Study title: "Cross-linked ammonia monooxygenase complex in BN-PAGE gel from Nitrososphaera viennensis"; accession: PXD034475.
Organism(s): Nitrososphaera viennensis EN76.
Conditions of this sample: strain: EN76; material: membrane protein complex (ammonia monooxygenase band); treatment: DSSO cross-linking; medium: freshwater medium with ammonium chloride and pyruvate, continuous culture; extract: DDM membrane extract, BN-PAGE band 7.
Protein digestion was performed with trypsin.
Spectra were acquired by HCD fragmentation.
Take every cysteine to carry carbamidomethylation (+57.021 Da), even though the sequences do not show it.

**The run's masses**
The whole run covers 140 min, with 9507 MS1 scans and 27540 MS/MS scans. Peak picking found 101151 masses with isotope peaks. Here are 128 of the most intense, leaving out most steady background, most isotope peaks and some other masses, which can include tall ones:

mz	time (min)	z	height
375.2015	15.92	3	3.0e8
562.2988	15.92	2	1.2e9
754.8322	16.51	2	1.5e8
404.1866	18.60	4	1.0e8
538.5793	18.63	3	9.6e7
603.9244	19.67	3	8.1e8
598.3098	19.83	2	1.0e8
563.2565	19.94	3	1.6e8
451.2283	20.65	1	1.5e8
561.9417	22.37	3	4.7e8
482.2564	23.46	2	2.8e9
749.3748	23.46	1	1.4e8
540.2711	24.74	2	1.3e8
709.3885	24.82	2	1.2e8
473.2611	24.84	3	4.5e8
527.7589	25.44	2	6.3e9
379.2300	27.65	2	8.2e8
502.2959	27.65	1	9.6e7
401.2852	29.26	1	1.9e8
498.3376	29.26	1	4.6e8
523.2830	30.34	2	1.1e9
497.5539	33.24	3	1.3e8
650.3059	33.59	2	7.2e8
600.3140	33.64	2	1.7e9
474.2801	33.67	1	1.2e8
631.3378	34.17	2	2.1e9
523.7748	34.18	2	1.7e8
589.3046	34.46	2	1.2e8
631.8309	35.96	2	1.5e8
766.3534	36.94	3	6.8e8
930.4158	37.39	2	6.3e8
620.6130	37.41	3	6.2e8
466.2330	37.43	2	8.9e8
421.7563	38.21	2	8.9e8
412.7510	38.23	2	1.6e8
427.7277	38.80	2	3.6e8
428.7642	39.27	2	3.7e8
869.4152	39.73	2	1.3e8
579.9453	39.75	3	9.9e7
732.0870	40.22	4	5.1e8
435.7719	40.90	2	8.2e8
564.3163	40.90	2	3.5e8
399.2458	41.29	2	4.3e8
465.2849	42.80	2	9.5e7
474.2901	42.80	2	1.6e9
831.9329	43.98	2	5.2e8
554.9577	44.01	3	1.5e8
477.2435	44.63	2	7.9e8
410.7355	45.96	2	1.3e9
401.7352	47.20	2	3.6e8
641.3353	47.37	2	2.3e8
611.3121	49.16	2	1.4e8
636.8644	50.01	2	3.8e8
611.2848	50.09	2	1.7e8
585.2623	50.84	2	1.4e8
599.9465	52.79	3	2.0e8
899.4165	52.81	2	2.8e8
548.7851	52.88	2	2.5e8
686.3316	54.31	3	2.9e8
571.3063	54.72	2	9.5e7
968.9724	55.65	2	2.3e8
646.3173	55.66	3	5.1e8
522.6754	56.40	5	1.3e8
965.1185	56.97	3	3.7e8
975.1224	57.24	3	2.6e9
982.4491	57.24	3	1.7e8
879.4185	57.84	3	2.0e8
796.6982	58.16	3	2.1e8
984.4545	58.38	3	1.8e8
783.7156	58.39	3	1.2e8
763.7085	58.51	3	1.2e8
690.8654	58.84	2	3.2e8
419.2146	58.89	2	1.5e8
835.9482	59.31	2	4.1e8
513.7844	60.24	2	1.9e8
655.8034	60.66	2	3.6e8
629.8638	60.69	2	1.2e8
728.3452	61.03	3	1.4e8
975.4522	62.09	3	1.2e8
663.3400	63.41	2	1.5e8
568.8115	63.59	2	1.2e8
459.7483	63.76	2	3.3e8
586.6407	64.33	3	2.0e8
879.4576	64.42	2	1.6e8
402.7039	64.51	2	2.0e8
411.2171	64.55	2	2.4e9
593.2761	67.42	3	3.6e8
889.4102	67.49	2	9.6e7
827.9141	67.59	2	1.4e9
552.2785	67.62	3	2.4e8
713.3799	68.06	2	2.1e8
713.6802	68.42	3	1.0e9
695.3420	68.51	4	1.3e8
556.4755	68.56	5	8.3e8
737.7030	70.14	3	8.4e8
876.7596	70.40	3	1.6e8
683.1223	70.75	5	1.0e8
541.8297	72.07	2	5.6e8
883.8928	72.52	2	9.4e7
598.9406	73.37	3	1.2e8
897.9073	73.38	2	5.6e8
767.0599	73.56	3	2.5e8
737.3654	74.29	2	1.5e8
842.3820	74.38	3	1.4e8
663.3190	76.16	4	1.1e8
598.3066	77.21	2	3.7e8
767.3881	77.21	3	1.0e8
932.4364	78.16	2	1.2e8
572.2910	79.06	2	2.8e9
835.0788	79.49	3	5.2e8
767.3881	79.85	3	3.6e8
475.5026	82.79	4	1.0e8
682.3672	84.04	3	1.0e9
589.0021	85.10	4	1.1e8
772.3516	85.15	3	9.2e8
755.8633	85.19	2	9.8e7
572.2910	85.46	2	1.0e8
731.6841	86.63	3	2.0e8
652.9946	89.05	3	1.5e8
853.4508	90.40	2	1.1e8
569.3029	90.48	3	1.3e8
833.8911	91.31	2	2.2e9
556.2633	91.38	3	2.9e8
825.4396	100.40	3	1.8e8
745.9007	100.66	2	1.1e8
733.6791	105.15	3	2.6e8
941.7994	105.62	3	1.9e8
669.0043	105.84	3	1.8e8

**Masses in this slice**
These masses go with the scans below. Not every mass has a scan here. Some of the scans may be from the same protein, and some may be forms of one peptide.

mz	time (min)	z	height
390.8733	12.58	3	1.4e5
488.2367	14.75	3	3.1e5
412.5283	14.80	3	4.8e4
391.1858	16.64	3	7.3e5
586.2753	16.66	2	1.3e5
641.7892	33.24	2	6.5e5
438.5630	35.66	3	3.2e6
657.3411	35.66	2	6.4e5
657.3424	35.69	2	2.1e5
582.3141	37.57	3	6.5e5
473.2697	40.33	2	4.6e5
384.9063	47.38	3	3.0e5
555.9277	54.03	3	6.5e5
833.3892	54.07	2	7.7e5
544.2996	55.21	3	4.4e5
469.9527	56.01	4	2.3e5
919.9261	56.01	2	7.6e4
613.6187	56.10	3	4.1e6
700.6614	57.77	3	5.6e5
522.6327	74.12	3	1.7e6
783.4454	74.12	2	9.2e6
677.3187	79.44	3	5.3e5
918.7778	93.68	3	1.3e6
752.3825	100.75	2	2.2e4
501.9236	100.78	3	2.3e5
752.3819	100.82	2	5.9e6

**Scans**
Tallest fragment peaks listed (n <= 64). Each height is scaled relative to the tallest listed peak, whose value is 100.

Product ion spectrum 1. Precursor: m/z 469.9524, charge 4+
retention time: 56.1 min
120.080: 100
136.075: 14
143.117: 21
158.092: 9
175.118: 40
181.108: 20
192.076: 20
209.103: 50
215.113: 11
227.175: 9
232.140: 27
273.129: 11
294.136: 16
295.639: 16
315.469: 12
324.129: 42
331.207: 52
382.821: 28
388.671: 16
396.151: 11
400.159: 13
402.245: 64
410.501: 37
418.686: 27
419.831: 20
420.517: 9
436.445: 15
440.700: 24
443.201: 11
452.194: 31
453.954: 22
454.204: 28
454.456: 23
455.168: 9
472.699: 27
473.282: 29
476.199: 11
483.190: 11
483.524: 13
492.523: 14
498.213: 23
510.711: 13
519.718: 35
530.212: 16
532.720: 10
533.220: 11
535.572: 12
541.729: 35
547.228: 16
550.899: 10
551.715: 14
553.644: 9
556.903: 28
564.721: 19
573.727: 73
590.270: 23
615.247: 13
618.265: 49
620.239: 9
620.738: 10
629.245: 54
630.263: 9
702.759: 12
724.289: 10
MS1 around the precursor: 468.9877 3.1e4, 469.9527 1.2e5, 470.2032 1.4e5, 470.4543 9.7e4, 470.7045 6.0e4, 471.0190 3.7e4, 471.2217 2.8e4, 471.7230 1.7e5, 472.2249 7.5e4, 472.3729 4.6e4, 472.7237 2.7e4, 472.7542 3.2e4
Top hit: AHDFFLSDTGQM[Oxidation]AAVGR + a calcium ion in place of two protons (+37.947 Da) (site open)
Estimated confidence: 90%
Fragment ions: 175.118 -> y1; 232.140 -> y2; 331.207 -> y3; 402.245 -> y4; 473.282 -> y5; 530.212 -> y10^2+; 573.727 -> y11^2+; 452.194 -> y16^4+; 209.103 -> b2; 324.129 -> b3; 618.265 -> b5; 629.245 -> b11^2+; 702.759 -> b12^2+; 158.092 -> y1-NH3; 215.113 -> y2-NH3; 498.213 -> y10-CH4SO^2+; 541.729 -> y11-CH4SO^2+; 564.721 -> y11-H2O^2+; 620.239 -> b11-H2O^2+; 181.108 -> a2; 590.270 -> a5; 453.954 -> prec-CH4SO^4+; 400.159 -> int(HDF); 547.228 -> int(HDFF); 120.080 -> imm. F; 454.204 -> prec-CH4SO^4+ isotope; 454.456 -> prec-CH4SO^4+ 2nd isotope; 620.738 -> b11-H2O^2+ isotope

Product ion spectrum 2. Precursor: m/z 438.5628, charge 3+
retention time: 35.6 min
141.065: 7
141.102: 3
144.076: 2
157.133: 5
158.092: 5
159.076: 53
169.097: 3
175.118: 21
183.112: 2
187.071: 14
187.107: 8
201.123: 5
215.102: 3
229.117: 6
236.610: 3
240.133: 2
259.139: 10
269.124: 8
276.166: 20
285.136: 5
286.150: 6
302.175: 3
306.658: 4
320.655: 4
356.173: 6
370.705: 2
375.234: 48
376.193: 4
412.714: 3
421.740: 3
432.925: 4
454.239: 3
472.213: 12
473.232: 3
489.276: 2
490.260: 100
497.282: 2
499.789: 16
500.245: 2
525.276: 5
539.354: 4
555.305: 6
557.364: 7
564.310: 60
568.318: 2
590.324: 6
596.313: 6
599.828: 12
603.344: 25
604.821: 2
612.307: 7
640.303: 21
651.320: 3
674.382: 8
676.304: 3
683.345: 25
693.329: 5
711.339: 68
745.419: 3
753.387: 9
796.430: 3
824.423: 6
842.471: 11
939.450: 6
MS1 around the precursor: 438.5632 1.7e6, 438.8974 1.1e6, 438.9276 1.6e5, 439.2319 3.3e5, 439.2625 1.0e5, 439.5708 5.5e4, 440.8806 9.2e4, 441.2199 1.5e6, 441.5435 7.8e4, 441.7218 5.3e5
Top hit: DAERPAALDVTR
Estimated confidence: 99%
Fragment ions: 175.118 -> y1; 276.166 -> y2; 375.234 -> y3; 490.260 -> y4; 603.344 -> y5; 302.175 -> y5^2+; 674.382 -> y6; 745.419 -> y7; 842.471 -> y8; 421.740 -> y8^2+; 499.789 -> y9^2+; 564.310 -> y10^2+; 599.828 -> y11^2+; 187.071 -> b2; 472.213 -> b4; 236.610 -> b4^2+; 285.136 -> b5^2+; 640.303 -> b6; 320.655 -> b6^2+; 711.339 -> b7; 356.173 -> b7^2+; 824.423 -> b8; 412.714 -> b8^2+; 939.450 -> b9; 158.092 -> y1-NH3; 259.139 -> y2-NH3; 473.232 -> y4-NH3; 555.305 -> y10-H2O^2+; 693.329 -> b7-H2O; 159.076 -> a2; 612.307 -> a6; 683.345 -> a7; 796.430 -> a8; 141.102 -> int(PA-CO); 169.097 -> int(PA); 183.112 -> int(VT-H2O); 187.107 -> int(DV-CO); 201.123 -> int(VT); 215.102 -> int(DV); 229.117 -> int(LD); 240.133 -> int(PAA); 286.150 -> int(ER); 454.239 -> int(AERP)

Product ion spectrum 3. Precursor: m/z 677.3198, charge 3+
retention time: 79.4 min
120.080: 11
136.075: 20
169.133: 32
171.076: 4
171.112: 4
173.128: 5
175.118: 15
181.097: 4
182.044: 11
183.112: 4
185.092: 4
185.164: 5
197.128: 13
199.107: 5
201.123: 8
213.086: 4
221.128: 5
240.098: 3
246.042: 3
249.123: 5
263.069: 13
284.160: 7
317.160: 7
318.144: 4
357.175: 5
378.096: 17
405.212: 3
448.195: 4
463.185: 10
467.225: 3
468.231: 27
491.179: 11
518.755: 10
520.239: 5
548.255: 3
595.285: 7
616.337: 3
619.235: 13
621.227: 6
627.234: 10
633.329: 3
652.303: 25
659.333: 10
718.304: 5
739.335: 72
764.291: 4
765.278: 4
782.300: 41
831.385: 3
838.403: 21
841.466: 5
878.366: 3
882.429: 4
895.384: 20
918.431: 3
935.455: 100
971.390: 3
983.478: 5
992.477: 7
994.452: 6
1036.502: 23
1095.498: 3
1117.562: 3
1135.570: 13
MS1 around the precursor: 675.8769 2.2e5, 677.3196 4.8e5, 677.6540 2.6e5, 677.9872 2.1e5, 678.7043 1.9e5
Top hit: DM[Oxidation]DIQYIVTPVSGGAYER
Estimated confidence: 99%
Fragment ions: 175.118 -> y1; 467.225 -> y3; 595.285 -> y5; 652.303 -> y6; 739.335 -> y7; 838.403 -> y8; 935.455 -> y9; 468.231 -> y9^2+; 1036.502 -> y10; 518.755 -> y10^2+; 1135.570 -> y11; 263.069 -> b2; 378.096 -> b3; 491.179 -> b4; 619.235 -> b5; 782.300 -> b6; 895.384 -> b7; 994.452 -> b8; 1095.498 -> b9; 318.144 -> y6-NH3^2+; 918.431 -> y9-NH3; 1117.562 -> y11-H2O; 718.304 -> b6-CH4SO; 764.291 -> b6-H2O; 765.278 -> b6-NH3; 831.385 -> b7-CH4SO; 463.185 -> a4; 169.133 -> int(PV-CO); 171.112 -> int(TP-CO); 173.128 -> int(VT-CO); 181.097 -> int(TP-H2O); 183.112 -> int(VT-H2O); 197.128 -> int(PV); 199.107 -> int(TP); 201.123 -> int(VT); 284.160 -> int(PVS); 357.175 -> int(DIQ); 405.212 -> int(IQY); 520.239 -> int(DIQY); 136.075 -> imm. Y

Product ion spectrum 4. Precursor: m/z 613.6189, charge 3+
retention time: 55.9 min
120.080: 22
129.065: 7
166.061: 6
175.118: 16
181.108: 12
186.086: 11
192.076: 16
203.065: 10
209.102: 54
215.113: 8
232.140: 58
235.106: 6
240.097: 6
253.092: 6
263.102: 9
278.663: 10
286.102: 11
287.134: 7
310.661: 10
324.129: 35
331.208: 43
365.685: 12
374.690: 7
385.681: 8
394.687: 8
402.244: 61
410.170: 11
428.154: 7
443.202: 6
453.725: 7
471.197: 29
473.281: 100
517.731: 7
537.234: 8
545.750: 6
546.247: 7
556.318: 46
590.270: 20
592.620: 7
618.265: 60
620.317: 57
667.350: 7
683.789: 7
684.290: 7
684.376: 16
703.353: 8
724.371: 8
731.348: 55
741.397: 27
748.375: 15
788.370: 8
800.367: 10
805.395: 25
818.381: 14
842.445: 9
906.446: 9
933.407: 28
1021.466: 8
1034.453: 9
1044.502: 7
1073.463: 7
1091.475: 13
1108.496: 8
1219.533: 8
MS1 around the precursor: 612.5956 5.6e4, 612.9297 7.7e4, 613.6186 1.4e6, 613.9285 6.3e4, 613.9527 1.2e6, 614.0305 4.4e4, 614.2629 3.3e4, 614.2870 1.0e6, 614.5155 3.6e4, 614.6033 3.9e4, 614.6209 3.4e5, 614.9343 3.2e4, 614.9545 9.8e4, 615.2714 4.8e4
Relative to scan 1, the neutral mass is about 37.95 Da lighter. Shared peaks include that scan's b2, b3, b5, y1, y2, y3, y4 and y5. Shifted by that mass, divided by the ion's charge: that scan's b12^2+ to 683.789.
Top hit: AHDFFLSDTGQM[Oxidation]AAVGR
Estimated confidence: 99%
Fragment ions: 175.118 -> y1; 232.140 -> y2; 331.208 -> y3; 402.244 -> y4; 473.281 -> y5; 620.317 -> y6; 310.661 -> y6^2+; 748.375 -> y7; 374.690 -> y7^2+; 805.395 -> y8; 906.446 -> y9; 453.725 -> y9^2+; 1021.466 -> y10; 1108.496 -> y11; 209.102 -> b2; 324.129 -> b3; 471.197 -> b4; 618.265 -> b5; 731.348 -> b6; 818.381 -> b7; 933.407 -> b8; 1034.453 -> b9; 517.731 -> b9^2+; 1091.475 -> b10; 1219.533 -> b11; 683.789 -> b12^2+; 215.113 -> y2-NH3; 556.318 -> y6-CH4SO; 278.663 -> y6-CH4SO^2+; 684.376 -> y7-CH4SO; 741.397 -> y8-CH4SO; 788.370 -> y8-NH3; 394.687 -> y8-NH3^2+; 842.445 -> y9-CH4SO; 1044.502 -> y11-CH4SO; 545.750 -> y11-H2O^2+; 800.367 -> b7-H2O; 1073.463 -> b10-H2O; 537.234 -> b10-H2O^2+; 181.108 -> a2; 443.202 -> a4; 590.270 -> a5; 703.353 -> a6; 186.086 -> int(GQ); 203.065 -> int(SD); 235.106 -> int(DF-CO); 253.092 -> int(HD); 263.102 -> int(DF); 287.134 -> int(TGQ); 410.170 -> int(DFF); 120.080 -> imm. F; 546.247 -> y11-H2O^2+ isotope; 684.290 -> b12^2+ isotope

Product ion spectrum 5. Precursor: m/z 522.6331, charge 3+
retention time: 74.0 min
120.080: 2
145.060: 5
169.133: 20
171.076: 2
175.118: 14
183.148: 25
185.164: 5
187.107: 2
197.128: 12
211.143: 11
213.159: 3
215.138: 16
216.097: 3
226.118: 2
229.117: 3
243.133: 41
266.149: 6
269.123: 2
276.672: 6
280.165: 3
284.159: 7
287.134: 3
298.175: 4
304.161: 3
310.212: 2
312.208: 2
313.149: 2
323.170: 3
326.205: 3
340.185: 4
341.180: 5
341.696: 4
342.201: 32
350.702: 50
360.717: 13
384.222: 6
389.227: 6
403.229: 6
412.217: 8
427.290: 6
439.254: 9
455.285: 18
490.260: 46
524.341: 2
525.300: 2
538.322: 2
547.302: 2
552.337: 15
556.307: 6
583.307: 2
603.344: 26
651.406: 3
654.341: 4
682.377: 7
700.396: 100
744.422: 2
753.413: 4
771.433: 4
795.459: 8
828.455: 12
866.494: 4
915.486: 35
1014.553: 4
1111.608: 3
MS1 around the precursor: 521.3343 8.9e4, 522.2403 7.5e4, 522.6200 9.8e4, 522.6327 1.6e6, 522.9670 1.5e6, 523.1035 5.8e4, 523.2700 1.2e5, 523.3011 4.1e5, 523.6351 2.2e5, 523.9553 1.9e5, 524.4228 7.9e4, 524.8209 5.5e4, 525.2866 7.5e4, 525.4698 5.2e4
Top hit: LEVIPVSGAPLSVER
Estimated confidence: 99%
Fragment ions: 175.118 -> y1; 304.161 -> y2; 403.229 -> y3; 490.260 -> y4; 603.344 -> y5; 700.396 -> y6; 350.702 -> y6^2+; 771.433 -> y7; 828.455 -> y8; 915.486 -> y9; 1014.553 -> y10; 1111.608 -> y11; 556.307 -> y11^2+; 243.133 -> b2; 342.201 -> b3; 455.285 -> b4; 552.337 -> b5; 651.406 -> b6; 795.459 -> b8; 866.494 -> b9; 287.134 -> y2-NH3; 341.696 -> y6-H2O^2+; 547.302 -> y11-H2O^2+; 215.138 -> a2; 427.290 -> a4; 524.341 -> a5; 145.060 -> int(SG); 169.133 -> int(PV-CO); 183.148 -> int(IP-CO); 185.164 -> int(VI-CO); 187.107 -> int(VS); 197.128 -> int(PV); 211.143 -> int(IP); 213.159 -> int(VI); 216.097 -> int(SGA); 226.118 -> int(GAP); 229.117 -> int(EV); 266.149 -> int(PVS-H2O); 280.165 -> int(PLS-H2O); 284.159 -> int(PVS); 298.175 -> int(PLS); 310.212 -> int(VIP); 313.149 -> int(SGAP); 341.180 -> int(PVSG); 412.217 -> int(PVSGA); 439.254 -> int(EVIP)

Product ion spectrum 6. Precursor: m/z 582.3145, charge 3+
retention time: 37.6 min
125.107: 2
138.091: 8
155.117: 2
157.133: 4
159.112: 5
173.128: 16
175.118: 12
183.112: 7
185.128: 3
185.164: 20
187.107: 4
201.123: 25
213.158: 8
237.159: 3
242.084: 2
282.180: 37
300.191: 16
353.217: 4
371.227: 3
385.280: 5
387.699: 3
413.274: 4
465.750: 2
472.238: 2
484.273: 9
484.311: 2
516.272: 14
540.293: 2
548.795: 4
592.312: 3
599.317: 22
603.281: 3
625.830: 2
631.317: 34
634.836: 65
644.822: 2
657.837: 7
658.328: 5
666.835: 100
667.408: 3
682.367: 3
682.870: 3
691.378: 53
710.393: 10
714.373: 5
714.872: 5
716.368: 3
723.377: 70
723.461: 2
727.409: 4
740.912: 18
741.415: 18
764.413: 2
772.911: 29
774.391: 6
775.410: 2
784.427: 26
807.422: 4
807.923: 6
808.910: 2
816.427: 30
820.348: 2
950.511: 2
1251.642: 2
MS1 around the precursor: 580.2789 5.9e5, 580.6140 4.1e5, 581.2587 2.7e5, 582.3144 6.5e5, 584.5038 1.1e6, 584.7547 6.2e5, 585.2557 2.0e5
Top hit: LSVIATETRPVM[Oxidation]QGAR
Estimated confidence: 99%
Fragment ions: 175.118 -> y1; 774.391 -> y7; 387.699 -> y7^2+; 465.750 -> y8^2+; 516.272 -> y9^2+; 631.317 -> y11^2+; 666.835 -> y12^2+; 723.377 -> y13^2+; 772.911 -> y14^2+; 816.427 -> y15^2+; 201.123 -> b2; 300.191 -> b3; 413.274 -> b4; 484.311 -> b5; 710.393 -> y7-CH4SO; 484.273 -> y9-CH4SO^2+; 599.317 -> y11-CH4SO^2+; 634.836 -> y12-CH4SO^2+; 657.837 -> y12-H2O^2+; 658.328 -> y12-NH3^2+; 691.378 -> y13-CH4SO^2+; 714.373 -> y13-H2O^2+; 740.912 -> y14-CH4SO^2+; 784.427 -> y15-CH4SO^2+; 807.422 -> y15-H2O^2+; 183.112 -> b2-H2O; 282.180 -> b3-H2O; 173.128 -> a2; 385.280 -> a4; 157.133 -> int(IA-CO); 159.112 -> int(SV-CO); 185.128 -> int(IA); 185.164 -> int(VI-CO); 187.107 -> int(SV); 213.158 -> int(VI); 371.227 -> int(SVIA); 714.872 -> y13-H2O^2+ isotope; 741.415 -> y14-CH4SO^2+ isotope; 807.923 -> y15-H2O^2+ isotope

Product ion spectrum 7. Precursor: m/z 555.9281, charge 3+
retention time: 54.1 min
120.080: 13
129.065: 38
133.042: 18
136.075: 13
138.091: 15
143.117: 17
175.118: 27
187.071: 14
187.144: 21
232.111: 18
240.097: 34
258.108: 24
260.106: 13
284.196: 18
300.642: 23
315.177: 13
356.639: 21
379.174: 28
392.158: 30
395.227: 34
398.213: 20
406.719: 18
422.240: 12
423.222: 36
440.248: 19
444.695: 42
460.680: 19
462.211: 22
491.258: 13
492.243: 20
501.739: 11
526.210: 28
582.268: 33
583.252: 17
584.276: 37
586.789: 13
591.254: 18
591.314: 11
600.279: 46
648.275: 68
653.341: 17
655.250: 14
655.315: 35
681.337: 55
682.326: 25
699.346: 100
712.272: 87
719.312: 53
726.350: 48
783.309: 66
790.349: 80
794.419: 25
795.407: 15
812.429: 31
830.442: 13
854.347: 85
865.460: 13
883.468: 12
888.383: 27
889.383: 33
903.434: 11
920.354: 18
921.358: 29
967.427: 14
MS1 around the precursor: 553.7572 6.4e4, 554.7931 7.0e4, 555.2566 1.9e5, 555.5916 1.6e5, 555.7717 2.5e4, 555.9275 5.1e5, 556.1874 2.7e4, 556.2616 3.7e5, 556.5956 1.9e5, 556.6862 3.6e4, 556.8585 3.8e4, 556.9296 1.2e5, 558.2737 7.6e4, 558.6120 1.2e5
Top hit: QPTICVIAAGEM[Oxidation]GM[Oxidation]R
Estimated confidence: 99%
Fragment ions: 175.118 -> y1; 379.174 -> y3; 526.210 -> y4; 655.250 -> y5; 712.272 -> y6; 356.639 -> y6^2+; 783.309 -> y7; 392.158 -> y7^2+; 854.347 -> y8; 967.427 -> y9; 440.248 -> b4; 600.279 -> b5; 699.346 -> b6; 812.429 -> b7; 883.468 -> b8; 315.177 -> y3-CH4SO; 462.211 -> y4-CH4SO; 591.254 -> y5-CH4SO; 648.275 -> y6-CH4SO; 719.312 -> y7-CH4SO; 790.349 -> y8-CH4SO; 903.434 -> y9-CH4SO; 422.240 -> b4-H2O; 423.222 -> b4-NH3; 582.268 -> b5-H2O; 583.252 -> b5-NH3; 681.337 -> b6-H2O; 682.326 -> b6-NH3; 794.419 -> b7-H2O; 795.407 -> b7-NH3; 865.460 -> b8-H2O; 129.065 -> int(AG); 187.071 -> int(GE); 232.111 -> int(CV-CO); 240.097 -> int(AGE-H2O); 258.108 -> int(AGE); 260.106 -> int(CV); 284.196 -> int(VIA); 133.042 -> imm. C(cam)

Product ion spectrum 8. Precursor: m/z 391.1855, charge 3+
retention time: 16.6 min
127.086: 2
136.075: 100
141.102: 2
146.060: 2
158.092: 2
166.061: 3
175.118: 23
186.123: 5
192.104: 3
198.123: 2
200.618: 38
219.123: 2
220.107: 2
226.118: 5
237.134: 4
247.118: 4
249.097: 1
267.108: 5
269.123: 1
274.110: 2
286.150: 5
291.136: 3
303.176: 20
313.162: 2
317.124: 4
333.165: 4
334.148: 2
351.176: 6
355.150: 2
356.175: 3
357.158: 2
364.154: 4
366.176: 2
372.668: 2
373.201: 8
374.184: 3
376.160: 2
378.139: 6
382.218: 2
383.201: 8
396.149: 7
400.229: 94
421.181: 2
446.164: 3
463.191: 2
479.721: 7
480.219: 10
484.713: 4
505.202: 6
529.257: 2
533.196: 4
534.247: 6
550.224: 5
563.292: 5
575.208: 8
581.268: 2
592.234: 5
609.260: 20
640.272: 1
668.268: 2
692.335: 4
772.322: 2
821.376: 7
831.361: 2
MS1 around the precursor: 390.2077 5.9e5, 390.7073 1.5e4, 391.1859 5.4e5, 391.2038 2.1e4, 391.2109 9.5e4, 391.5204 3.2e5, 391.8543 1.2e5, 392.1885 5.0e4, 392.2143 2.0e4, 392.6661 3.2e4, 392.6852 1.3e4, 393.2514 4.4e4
Top hit: NVHEEYPQR
Estimated confidence: 99%
Fragment ions: 175.118 -> y1; 303.176 -> y2; 400.229 -> y3; 200.618 -> y3^2+; 563.292 -> y4; 692.335 -> y5; 821.376 -> y6; 479.721 -> y7^2+; 529.257 -> y8^2+; 351.176 -> b3; 480.219 -> b4; 609.260 -> b5; 772.322 -> b6; 158.092 -> y1-NH3; 286.150 -> y2-NH3; 382.218 -> y3-H2O; 383.201 -> y3-NH3; 192.104 -> y3-NH3^2+; 333.165 -> b3-H2O; 334.148 -> b3-NH3; 463.191 -> b4-NH3; 592.234 -> b5-NH3; 186.123 -> a2; 581.268 -> a5; 198.123 -> int(PQ-CO); 226.118 -> int(PQ); 237.134 -> int(VH); 249.097 -> int(HE-H2O); 267.108 -> int(HE); 366.176 -> int(VHE); 378.139 -> int(HEE-H2O); 396.149 -> int(HEE); 136.075 -> imm. Y

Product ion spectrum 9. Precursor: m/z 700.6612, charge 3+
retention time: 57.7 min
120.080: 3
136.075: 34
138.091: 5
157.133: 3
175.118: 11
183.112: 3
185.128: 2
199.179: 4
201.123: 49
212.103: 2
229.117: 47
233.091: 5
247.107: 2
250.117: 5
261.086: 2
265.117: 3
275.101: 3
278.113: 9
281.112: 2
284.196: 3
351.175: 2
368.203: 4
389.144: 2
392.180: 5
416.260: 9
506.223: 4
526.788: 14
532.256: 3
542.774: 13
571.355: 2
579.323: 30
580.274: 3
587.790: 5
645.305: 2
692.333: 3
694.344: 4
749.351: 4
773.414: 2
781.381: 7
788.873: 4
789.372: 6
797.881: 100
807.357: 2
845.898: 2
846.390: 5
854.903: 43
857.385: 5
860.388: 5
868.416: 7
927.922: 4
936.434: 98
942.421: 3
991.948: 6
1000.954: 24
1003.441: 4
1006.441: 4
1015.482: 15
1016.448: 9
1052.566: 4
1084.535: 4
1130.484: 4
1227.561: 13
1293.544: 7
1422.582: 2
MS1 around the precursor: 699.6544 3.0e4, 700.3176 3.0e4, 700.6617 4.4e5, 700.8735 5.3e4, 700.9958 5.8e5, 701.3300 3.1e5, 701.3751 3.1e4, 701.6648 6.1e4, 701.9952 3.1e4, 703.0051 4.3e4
Top hit: VEYNPNRPDFSSDYGIAR
Estimated confidence: 99%
Fragment ions: 175.118 -> y1; 416.260 -> y4; 579.323 -> y5; 694.344 -> y6; 781.381 -> y7; 868.416 -> y8; 1015.482 -> y9; 1227.561 -> y11; 692.333 -> y12^2+; 749.351 -> y13^2+; 797.881 -> y14^2+; 854.903 -> y15^2+; 936.434 -> y16^2+; 1000.954 -> y17^2+; 229.117 -> b2; 392.180 -> b3; 506.223 -> b4; 927.922 -> b16^2+; 788.873 -> y14-H2O^2+; 789.372 -> y14-NH3^2+; 845.898 -> y15-H2O^2+; 846.390 -> y15-NH3^2+; 991.948 -> y17-H2O^2+; 201.123 -> a2; 157.133 -> int(IA-CO); 185.128 -> int(IA); 212.103 -> int(NP); 250.117 -> int(YN-CO); 278.113 -> int(YN); 368.203 -> int(PNR); 120.080 -> imm. F; 136.075 -> imm. Y

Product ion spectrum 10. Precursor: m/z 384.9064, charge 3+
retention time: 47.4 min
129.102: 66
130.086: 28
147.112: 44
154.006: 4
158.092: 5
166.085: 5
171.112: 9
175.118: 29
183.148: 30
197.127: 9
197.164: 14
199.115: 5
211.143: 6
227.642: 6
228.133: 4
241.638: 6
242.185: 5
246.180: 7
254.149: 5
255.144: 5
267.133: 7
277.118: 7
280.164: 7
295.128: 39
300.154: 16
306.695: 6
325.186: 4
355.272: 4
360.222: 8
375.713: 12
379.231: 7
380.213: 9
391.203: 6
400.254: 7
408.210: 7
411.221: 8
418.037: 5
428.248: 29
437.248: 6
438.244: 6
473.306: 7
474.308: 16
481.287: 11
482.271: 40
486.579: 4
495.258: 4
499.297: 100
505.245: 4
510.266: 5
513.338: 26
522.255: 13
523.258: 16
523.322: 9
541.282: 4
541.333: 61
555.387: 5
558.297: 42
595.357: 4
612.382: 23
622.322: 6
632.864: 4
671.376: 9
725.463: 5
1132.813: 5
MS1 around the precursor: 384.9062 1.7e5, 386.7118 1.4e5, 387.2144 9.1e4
Top hit: NTLVILLNPR
Estimated confidence: 75%
Runners-up: other, 25%
Fragment ions: 175.118 -> y1; 499.297 -> y4; 612.382 -> y5; 306.695 -> y5^2+; 725.463 -> y6; 428.248 -> b4; 541.333 -> b5; 158.092 -> y1-NH3; 255.144 -> y2-NH3; 481.287 -> y4-H2O; 482.271 -> y4-NH3; 241.638 -> y4-NH3^2+; 595.357 -> y5-NH3; 411.221 -> b4-NH3; 523.322 -> b5-H2O; 400.254 -> a4; 513.338 -> a5; 379.231 -> prec-NH3^3+; 325.186 -> int(LNP)

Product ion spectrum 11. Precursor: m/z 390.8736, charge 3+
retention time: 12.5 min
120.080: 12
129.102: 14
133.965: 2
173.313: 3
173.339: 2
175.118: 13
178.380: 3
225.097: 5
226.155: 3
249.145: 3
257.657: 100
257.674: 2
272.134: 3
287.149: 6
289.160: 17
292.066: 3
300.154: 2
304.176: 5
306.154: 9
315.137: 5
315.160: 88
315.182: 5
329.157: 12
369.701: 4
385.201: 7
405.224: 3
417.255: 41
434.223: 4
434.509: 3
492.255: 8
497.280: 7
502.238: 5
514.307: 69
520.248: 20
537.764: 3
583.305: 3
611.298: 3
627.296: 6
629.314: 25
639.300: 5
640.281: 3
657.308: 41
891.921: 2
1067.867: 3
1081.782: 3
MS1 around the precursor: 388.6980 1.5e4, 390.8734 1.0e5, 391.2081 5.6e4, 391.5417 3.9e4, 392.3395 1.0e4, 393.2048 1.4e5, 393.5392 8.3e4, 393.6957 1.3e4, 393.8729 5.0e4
Top hit: FRESHPKNR
Estimated confidence: 99%
Fragment ions: 175.118 -> y1; 289.160 -> y2; 417.255 -> y3; 514.307 -> y4; 257.657 -> y4^2+; 369.701 -> y6^2+; 434.223 -> y7^2+; 304.176 -> b2; 520.248 -> b4; 657.308 -> b5; 329.157 -> b5^2+; 272.134 -> y2-NH3; 497.280 -> y4-NH3; 249.145 -> y4-NH3^2+; 287.149 -> b2-NH3; 502.238 -> b4-H2O; 639.300 -> b5-H2O; 640.281 -> b5-NH3; 405.224 -> a3; 492.255 -> a4; 629.314 -> a5; 385.201 -> prec-NH3^3+; 225.097 -> int(SH); 226.155 -> int(PK); 120.080 -> imm. F

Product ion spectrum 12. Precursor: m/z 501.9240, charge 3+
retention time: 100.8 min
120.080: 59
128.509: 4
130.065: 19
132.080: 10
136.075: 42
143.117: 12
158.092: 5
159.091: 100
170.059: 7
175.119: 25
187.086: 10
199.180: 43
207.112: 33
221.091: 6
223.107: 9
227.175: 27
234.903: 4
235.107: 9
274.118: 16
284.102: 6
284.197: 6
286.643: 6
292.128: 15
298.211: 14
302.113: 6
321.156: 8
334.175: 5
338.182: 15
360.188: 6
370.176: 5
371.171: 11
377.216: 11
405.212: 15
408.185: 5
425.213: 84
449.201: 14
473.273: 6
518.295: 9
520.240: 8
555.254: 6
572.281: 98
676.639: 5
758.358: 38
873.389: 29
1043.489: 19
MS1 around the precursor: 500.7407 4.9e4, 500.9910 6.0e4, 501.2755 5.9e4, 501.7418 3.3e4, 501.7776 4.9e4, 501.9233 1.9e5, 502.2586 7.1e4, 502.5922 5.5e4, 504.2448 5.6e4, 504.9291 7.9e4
Top hit: ILAYGIDWFSYR
Estimated confidence: 99%
Fragment ions: 175.119 -> y1; 338.182 -> y2; 425.213 -> y3; 572.281 -> y4; 286.643 -> y4^2+; 758.358 -> y5; 873.389 -> y6; 1043.489 -> y8; 227.175 -> b2; 298.211 -> b3; 518.295 -> b5; 158.092 -> y1-NH3; 321.156 -> y2-NH3; 408.185 -> y3-NH3; 555.254 -> y4-NH3; 371.171 -> y5-NH3^2+; 199.180 -> a2; 207.112 -> int(AY-CO); 221.091 -> int(YG); 235.107 -> int(AY); 274.118 -> int(DW-CO); 292.128 -> int(AYG); 302.113 -> int(DW); 334.175 -> int(YGI); 405.212 -> int(LAYG); 449.201 -> int(YGID); 120.080 -> imm. F; 136.075 -> imm. Y; 159.091 -> imm. W

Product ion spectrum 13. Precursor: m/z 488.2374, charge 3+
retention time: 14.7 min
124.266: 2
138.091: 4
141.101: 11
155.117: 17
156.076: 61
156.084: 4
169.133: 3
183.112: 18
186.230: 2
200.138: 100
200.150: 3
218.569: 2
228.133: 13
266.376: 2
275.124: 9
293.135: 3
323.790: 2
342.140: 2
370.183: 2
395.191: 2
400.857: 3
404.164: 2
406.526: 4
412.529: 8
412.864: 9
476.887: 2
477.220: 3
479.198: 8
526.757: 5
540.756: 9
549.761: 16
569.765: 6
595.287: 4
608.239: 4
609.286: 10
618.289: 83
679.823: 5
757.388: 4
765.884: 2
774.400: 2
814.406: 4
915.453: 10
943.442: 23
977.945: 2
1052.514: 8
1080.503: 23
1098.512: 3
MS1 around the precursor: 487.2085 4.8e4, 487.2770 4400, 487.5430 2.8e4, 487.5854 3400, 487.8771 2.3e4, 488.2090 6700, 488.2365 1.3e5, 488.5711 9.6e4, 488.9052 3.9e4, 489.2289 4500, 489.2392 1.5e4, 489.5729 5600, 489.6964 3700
Top hit: NLPVRSSTEGEHH
Estimated confidence: 99%
Fragment ions: 156.076 -> y1; 293.135 -> y2; 479.198 -> y4; 608.239 -> y5; 569.765 -> y10^2+; 618.289 -> y11^2+; 412.529 -> y11^3+; 228.133 -> b2; 275.124 -> y2-H2O; 404.164 -> y3-H2O; 609.286 -> y11-H2O^2+; 200.138 -> a2; 412.864 -> y11^3+ isotope

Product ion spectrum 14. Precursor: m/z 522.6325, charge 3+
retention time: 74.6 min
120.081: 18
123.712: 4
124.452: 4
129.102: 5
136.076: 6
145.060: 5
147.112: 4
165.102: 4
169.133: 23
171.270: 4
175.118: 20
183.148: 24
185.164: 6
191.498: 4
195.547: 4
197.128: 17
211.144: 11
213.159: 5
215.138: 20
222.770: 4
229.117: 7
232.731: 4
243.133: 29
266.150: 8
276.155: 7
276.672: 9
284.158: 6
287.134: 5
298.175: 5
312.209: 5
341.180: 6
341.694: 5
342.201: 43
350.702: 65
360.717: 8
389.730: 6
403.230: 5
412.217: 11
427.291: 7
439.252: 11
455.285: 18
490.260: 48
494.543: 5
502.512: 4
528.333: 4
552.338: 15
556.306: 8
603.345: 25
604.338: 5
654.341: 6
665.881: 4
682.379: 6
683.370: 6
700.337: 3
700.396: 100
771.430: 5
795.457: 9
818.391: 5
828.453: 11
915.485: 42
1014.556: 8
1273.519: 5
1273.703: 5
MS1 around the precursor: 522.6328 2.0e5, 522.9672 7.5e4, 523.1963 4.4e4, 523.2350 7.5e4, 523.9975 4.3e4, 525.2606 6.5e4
Same precursor as scan 5. The peaks in common include scan 5's y5, y6, y6^2+, y7, y8, y9, y10 and y11^2+.
Top hit: LEVIPVSGAPLSVER
Estimated confidence: 99%
Fragment ions: 175.118 -> y1; 403.230 -> y3; 490.260 -> y4; 603.345 -> y5; 700.396 -> y6; 350.702 -> y6^2+; 771.430 -> y7; 828.453 -> y8; 915.485 -> y9; 1014.556 -> y10; 556.306 -> y11^2+; 243.133 -> b2; 342.201 -> b3; 455.285 -> b4; 552.338 -> b5; 795.457 -> b8; 287.134 -> y2-NH3; 682.379 -> y6-H2O; 683.370 -> y6-NH3; 341.694 -> y6-H2O^2+; 604.338 -> y12-NH3^2+; 215.138 -> a2; 427.291 -> a4; 145.060 -> int(SG); 169.133 -> int(PV-CO); 183.148 -> int(IP-CO); 185.164 -> int(VI-CO); 197.128 -> int(PV); 211.144 -> int(IP); 213.159 -> int(VI); 229.117 -> int(EV); 266.150 -> int(PVS-H2O); 284.158 -> int(PVS); 298.175 -> int(PLS); 341.180 -> int(PVSG); 412.217 -> int(PVSGA); 439.252 -> int(EVIP)

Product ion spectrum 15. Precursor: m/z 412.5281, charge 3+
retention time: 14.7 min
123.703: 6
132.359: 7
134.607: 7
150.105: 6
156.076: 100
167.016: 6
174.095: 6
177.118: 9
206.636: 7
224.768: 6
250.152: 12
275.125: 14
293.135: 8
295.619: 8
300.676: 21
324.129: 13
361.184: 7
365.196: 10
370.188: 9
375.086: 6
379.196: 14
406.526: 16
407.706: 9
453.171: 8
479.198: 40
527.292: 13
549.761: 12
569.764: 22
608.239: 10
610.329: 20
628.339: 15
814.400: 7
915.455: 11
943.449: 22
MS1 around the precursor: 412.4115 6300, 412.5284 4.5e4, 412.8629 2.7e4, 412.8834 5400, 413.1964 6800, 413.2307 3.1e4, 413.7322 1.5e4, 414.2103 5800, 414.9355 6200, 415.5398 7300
Relative to scan 13, this peptide measures about 227.13 Da lighter. Recurring here: that scan's y1, y2, y4, y5 and y10^2+.
Top hit: PVRSSTEGEHH
Estimated confidence: 99%
Fragment ions: 156.076 -> y1; 293.135 -> y2; 479.198 -> y4; 608.239 -> y5; 569.764 -> y10^2+; 177.118 -> b3^2+; 527.292 -> b5; 628.339 -> b6; 379.196 -> b7^2+; 814.400 -> b8; 407.706 -> b8^2+; 943.449 -> b9; 275.125 -> y2-H2O; 295.619 -> y5-H2O^2+; 610.329 -> b6-H2O; 370.188 -> b7-H2O^2+; 915.455 -> a9; 406.526 -> prec-H2O^3+; 324.129 -> int(GEH); 453.171 -> int(EGEH)

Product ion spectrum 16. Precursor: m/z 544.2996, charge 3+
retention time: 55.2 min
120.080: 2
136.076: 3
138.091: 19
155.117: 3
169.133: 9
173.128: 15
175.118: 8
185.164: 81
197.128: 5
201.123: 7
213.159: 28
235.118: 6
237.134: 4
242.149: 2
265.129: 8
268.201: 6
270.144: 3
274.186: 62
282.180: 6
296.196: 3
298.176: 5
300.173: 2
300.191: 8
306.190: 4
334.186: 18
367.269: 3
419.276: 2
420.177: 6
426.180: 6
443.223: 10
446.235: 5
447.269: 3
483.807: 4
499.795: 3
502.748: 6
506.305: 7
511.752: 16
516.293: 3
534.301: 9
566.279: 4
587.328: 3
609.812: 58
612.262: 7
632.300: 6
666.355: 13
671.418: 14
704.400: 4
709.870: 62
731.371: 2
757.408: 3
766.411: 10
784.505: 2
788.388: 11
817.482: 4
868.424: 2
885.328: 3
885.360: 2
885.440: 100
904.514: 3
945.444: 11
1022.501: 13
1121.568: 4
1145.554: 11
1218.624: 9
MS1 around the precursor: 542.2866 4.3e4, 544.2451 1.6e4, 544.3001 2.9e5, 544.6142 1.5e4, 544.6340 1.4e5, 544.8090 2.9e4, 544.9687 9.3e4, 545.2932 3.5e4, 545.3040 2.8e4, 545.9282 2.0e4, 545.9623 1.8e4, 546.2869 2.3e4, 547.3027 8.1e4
Top hit: VLSLPVHPGVGEGDVR
Estimated confidence: 99%
Fragment ions: 175.118 -> y1; 274.186 -> y2; 446.235 -> y4; 632.300 -> y6; 731.371 -> y7; 788.388 -> y8; 885.440 -> y9; 443.223 -> y9^2+; 1022.501 -> y10; 511.752 -> y10^2+; 1121.568 -> y11; 1218.624 -> y12; 609.812 -> y12^2+; 666.355 -> y13^2+; 709.870 -> y14^2+; 766.411 -> y15^2+; 213.159 -> b2; 300.191 -> b3; 502.748 -> y10-H2O^2+; 757.408 -> y15-H2O^2+; 282.180 -> b3-H2O; 185.164 -> a2; 169.133 -> int(PV-CO); 173.128 -> int(LS-CO); 197.128 -> int(PV); 201.123 -> int(LS); 235.118 -> int(HP); 237.134 -> int(VH); 298.176 -> int(SLP); 334.186 -> int(PVH); 447.269 -> int(LPVH); 587.328 -> int(PVHPGV)

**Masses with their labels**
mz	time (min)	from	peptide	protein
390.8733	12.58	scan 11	FRESHPKNR	Putative heme/copper-type cytochrome/quinol oxidase, subunit (A0A060HKI7)
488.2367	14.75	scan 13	NLPVRSSTEGEHH	Putative heme/copper-type cytochrome/quinol oxidase, subunit (A0A060HKI7)
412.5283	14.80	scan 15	PVRSSTEGEHH	Putative heme/copper-type cytochrome/quinol oxidase, subunit (A0A060HKI7)
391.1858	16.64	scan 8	NVHEEYPQR	pheT
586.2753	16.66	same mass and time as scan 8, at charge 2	NVHEEYPQR	pheT
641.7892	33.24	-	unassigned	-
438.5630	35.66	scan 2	DAERPAALDVTR	flaB2
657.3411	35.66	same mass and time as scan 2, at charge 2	DAERPAALDVTR	flaB2
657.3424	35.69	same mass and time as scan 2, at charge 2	DAERPAALDVTR	flaB2
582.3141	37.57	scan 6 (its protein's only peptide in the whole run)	LSVIATETRPVM[Oxidation]QGAR	mtnA (rests on one peptide)
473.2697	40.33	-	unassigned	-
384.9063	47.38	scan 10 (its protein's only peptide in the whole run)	NTLVILLNPR (uncertain)	glmS1, if the peptide is right (rests on one peptide)
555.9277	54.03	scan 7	QPTICVIAAGEM[Oxidation]GM[Oxidation]R	rpl1p
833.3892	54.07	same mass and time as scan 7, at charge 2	QPTICVIAAGEM[Oxidation]GM[Oxidation]R	rpl1p
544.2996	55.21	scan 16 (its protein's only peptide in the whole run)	VLSLPVHPGVGEGDVR	Putative PLP-dependent glutamine-scyllo-inositol transaminase (A0A060HT36) (rests on one peptide)
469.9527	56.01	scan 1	AHDFFLSDTGQM[Oxidation]AAVGR, carrying a calcium ion in place of two protons (+37.947 Da) at an undetermined site	rpl1p
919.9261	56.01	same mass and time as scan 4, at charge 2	AHDFFLSDTGQM[Oxidation]AAVGR	rpl1p
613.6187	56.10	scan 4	AHDFFLSDTGQM[Oxidation]AAVGR	rpl1p
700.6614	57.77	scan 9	VEYNPNRPDFSSDYGIAR	pheT
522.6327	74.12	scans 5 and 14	LEVIPVSGAPLSVER	flaB2
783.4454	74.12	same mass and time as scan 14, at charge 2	LEVIPVSGAPLSVER	flaB2
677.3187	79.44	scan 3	DM[Oxidation]DIQYIVTPVSGGAYER	Uncharacterized protein (A0A060HLV0)
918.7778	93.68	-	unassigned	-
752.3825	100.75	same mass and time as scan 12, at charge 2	ILAYGIDWFSYR	Uncharacterized protein (A0A060HLV0)
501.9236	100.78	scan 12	ILAYGIDWFSYR	Uncharacterized protein (A0A060HLV0)
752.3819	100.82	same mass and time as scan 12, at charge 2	ILAYGIDWFSYR	Uncharacterized protein (A0A060HLV0)

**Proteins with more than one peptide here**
- Scans 1, 4 and 7: 2 peptides of Large ribosomal subunit protein uL1 (rpl1p, A0A060HL59). These scans cover residues 68-82 and 113-129 of its 236 residues.
- Scans 2, 5 and 14: 2 peptides of Flagellin (flaB2, A0A060HIR5). These scans cover residues 179-205 of its 218 residues.
- Scans 3 and 12: 2 peptides of Uncharacterized protein (NVIE_021730, A0A060HLV0). These scans cover residues 667-678 and 713-730 of its 764 residues.
- Scans 8 and 9: 2 peptides of phenylalanine--tRNA ligase (pheT, A0A060HFR5). These scans cover residues 44-61 and 435-443 of its 555 residues.
- Scans 11, 13 and 15: 3 peptides of Putative heme/copper-type cytochrome/quinol oxidase, subunit (NVIE_027520, A0A060HKI7). These scans cover residues 68-89 of its 89 residues.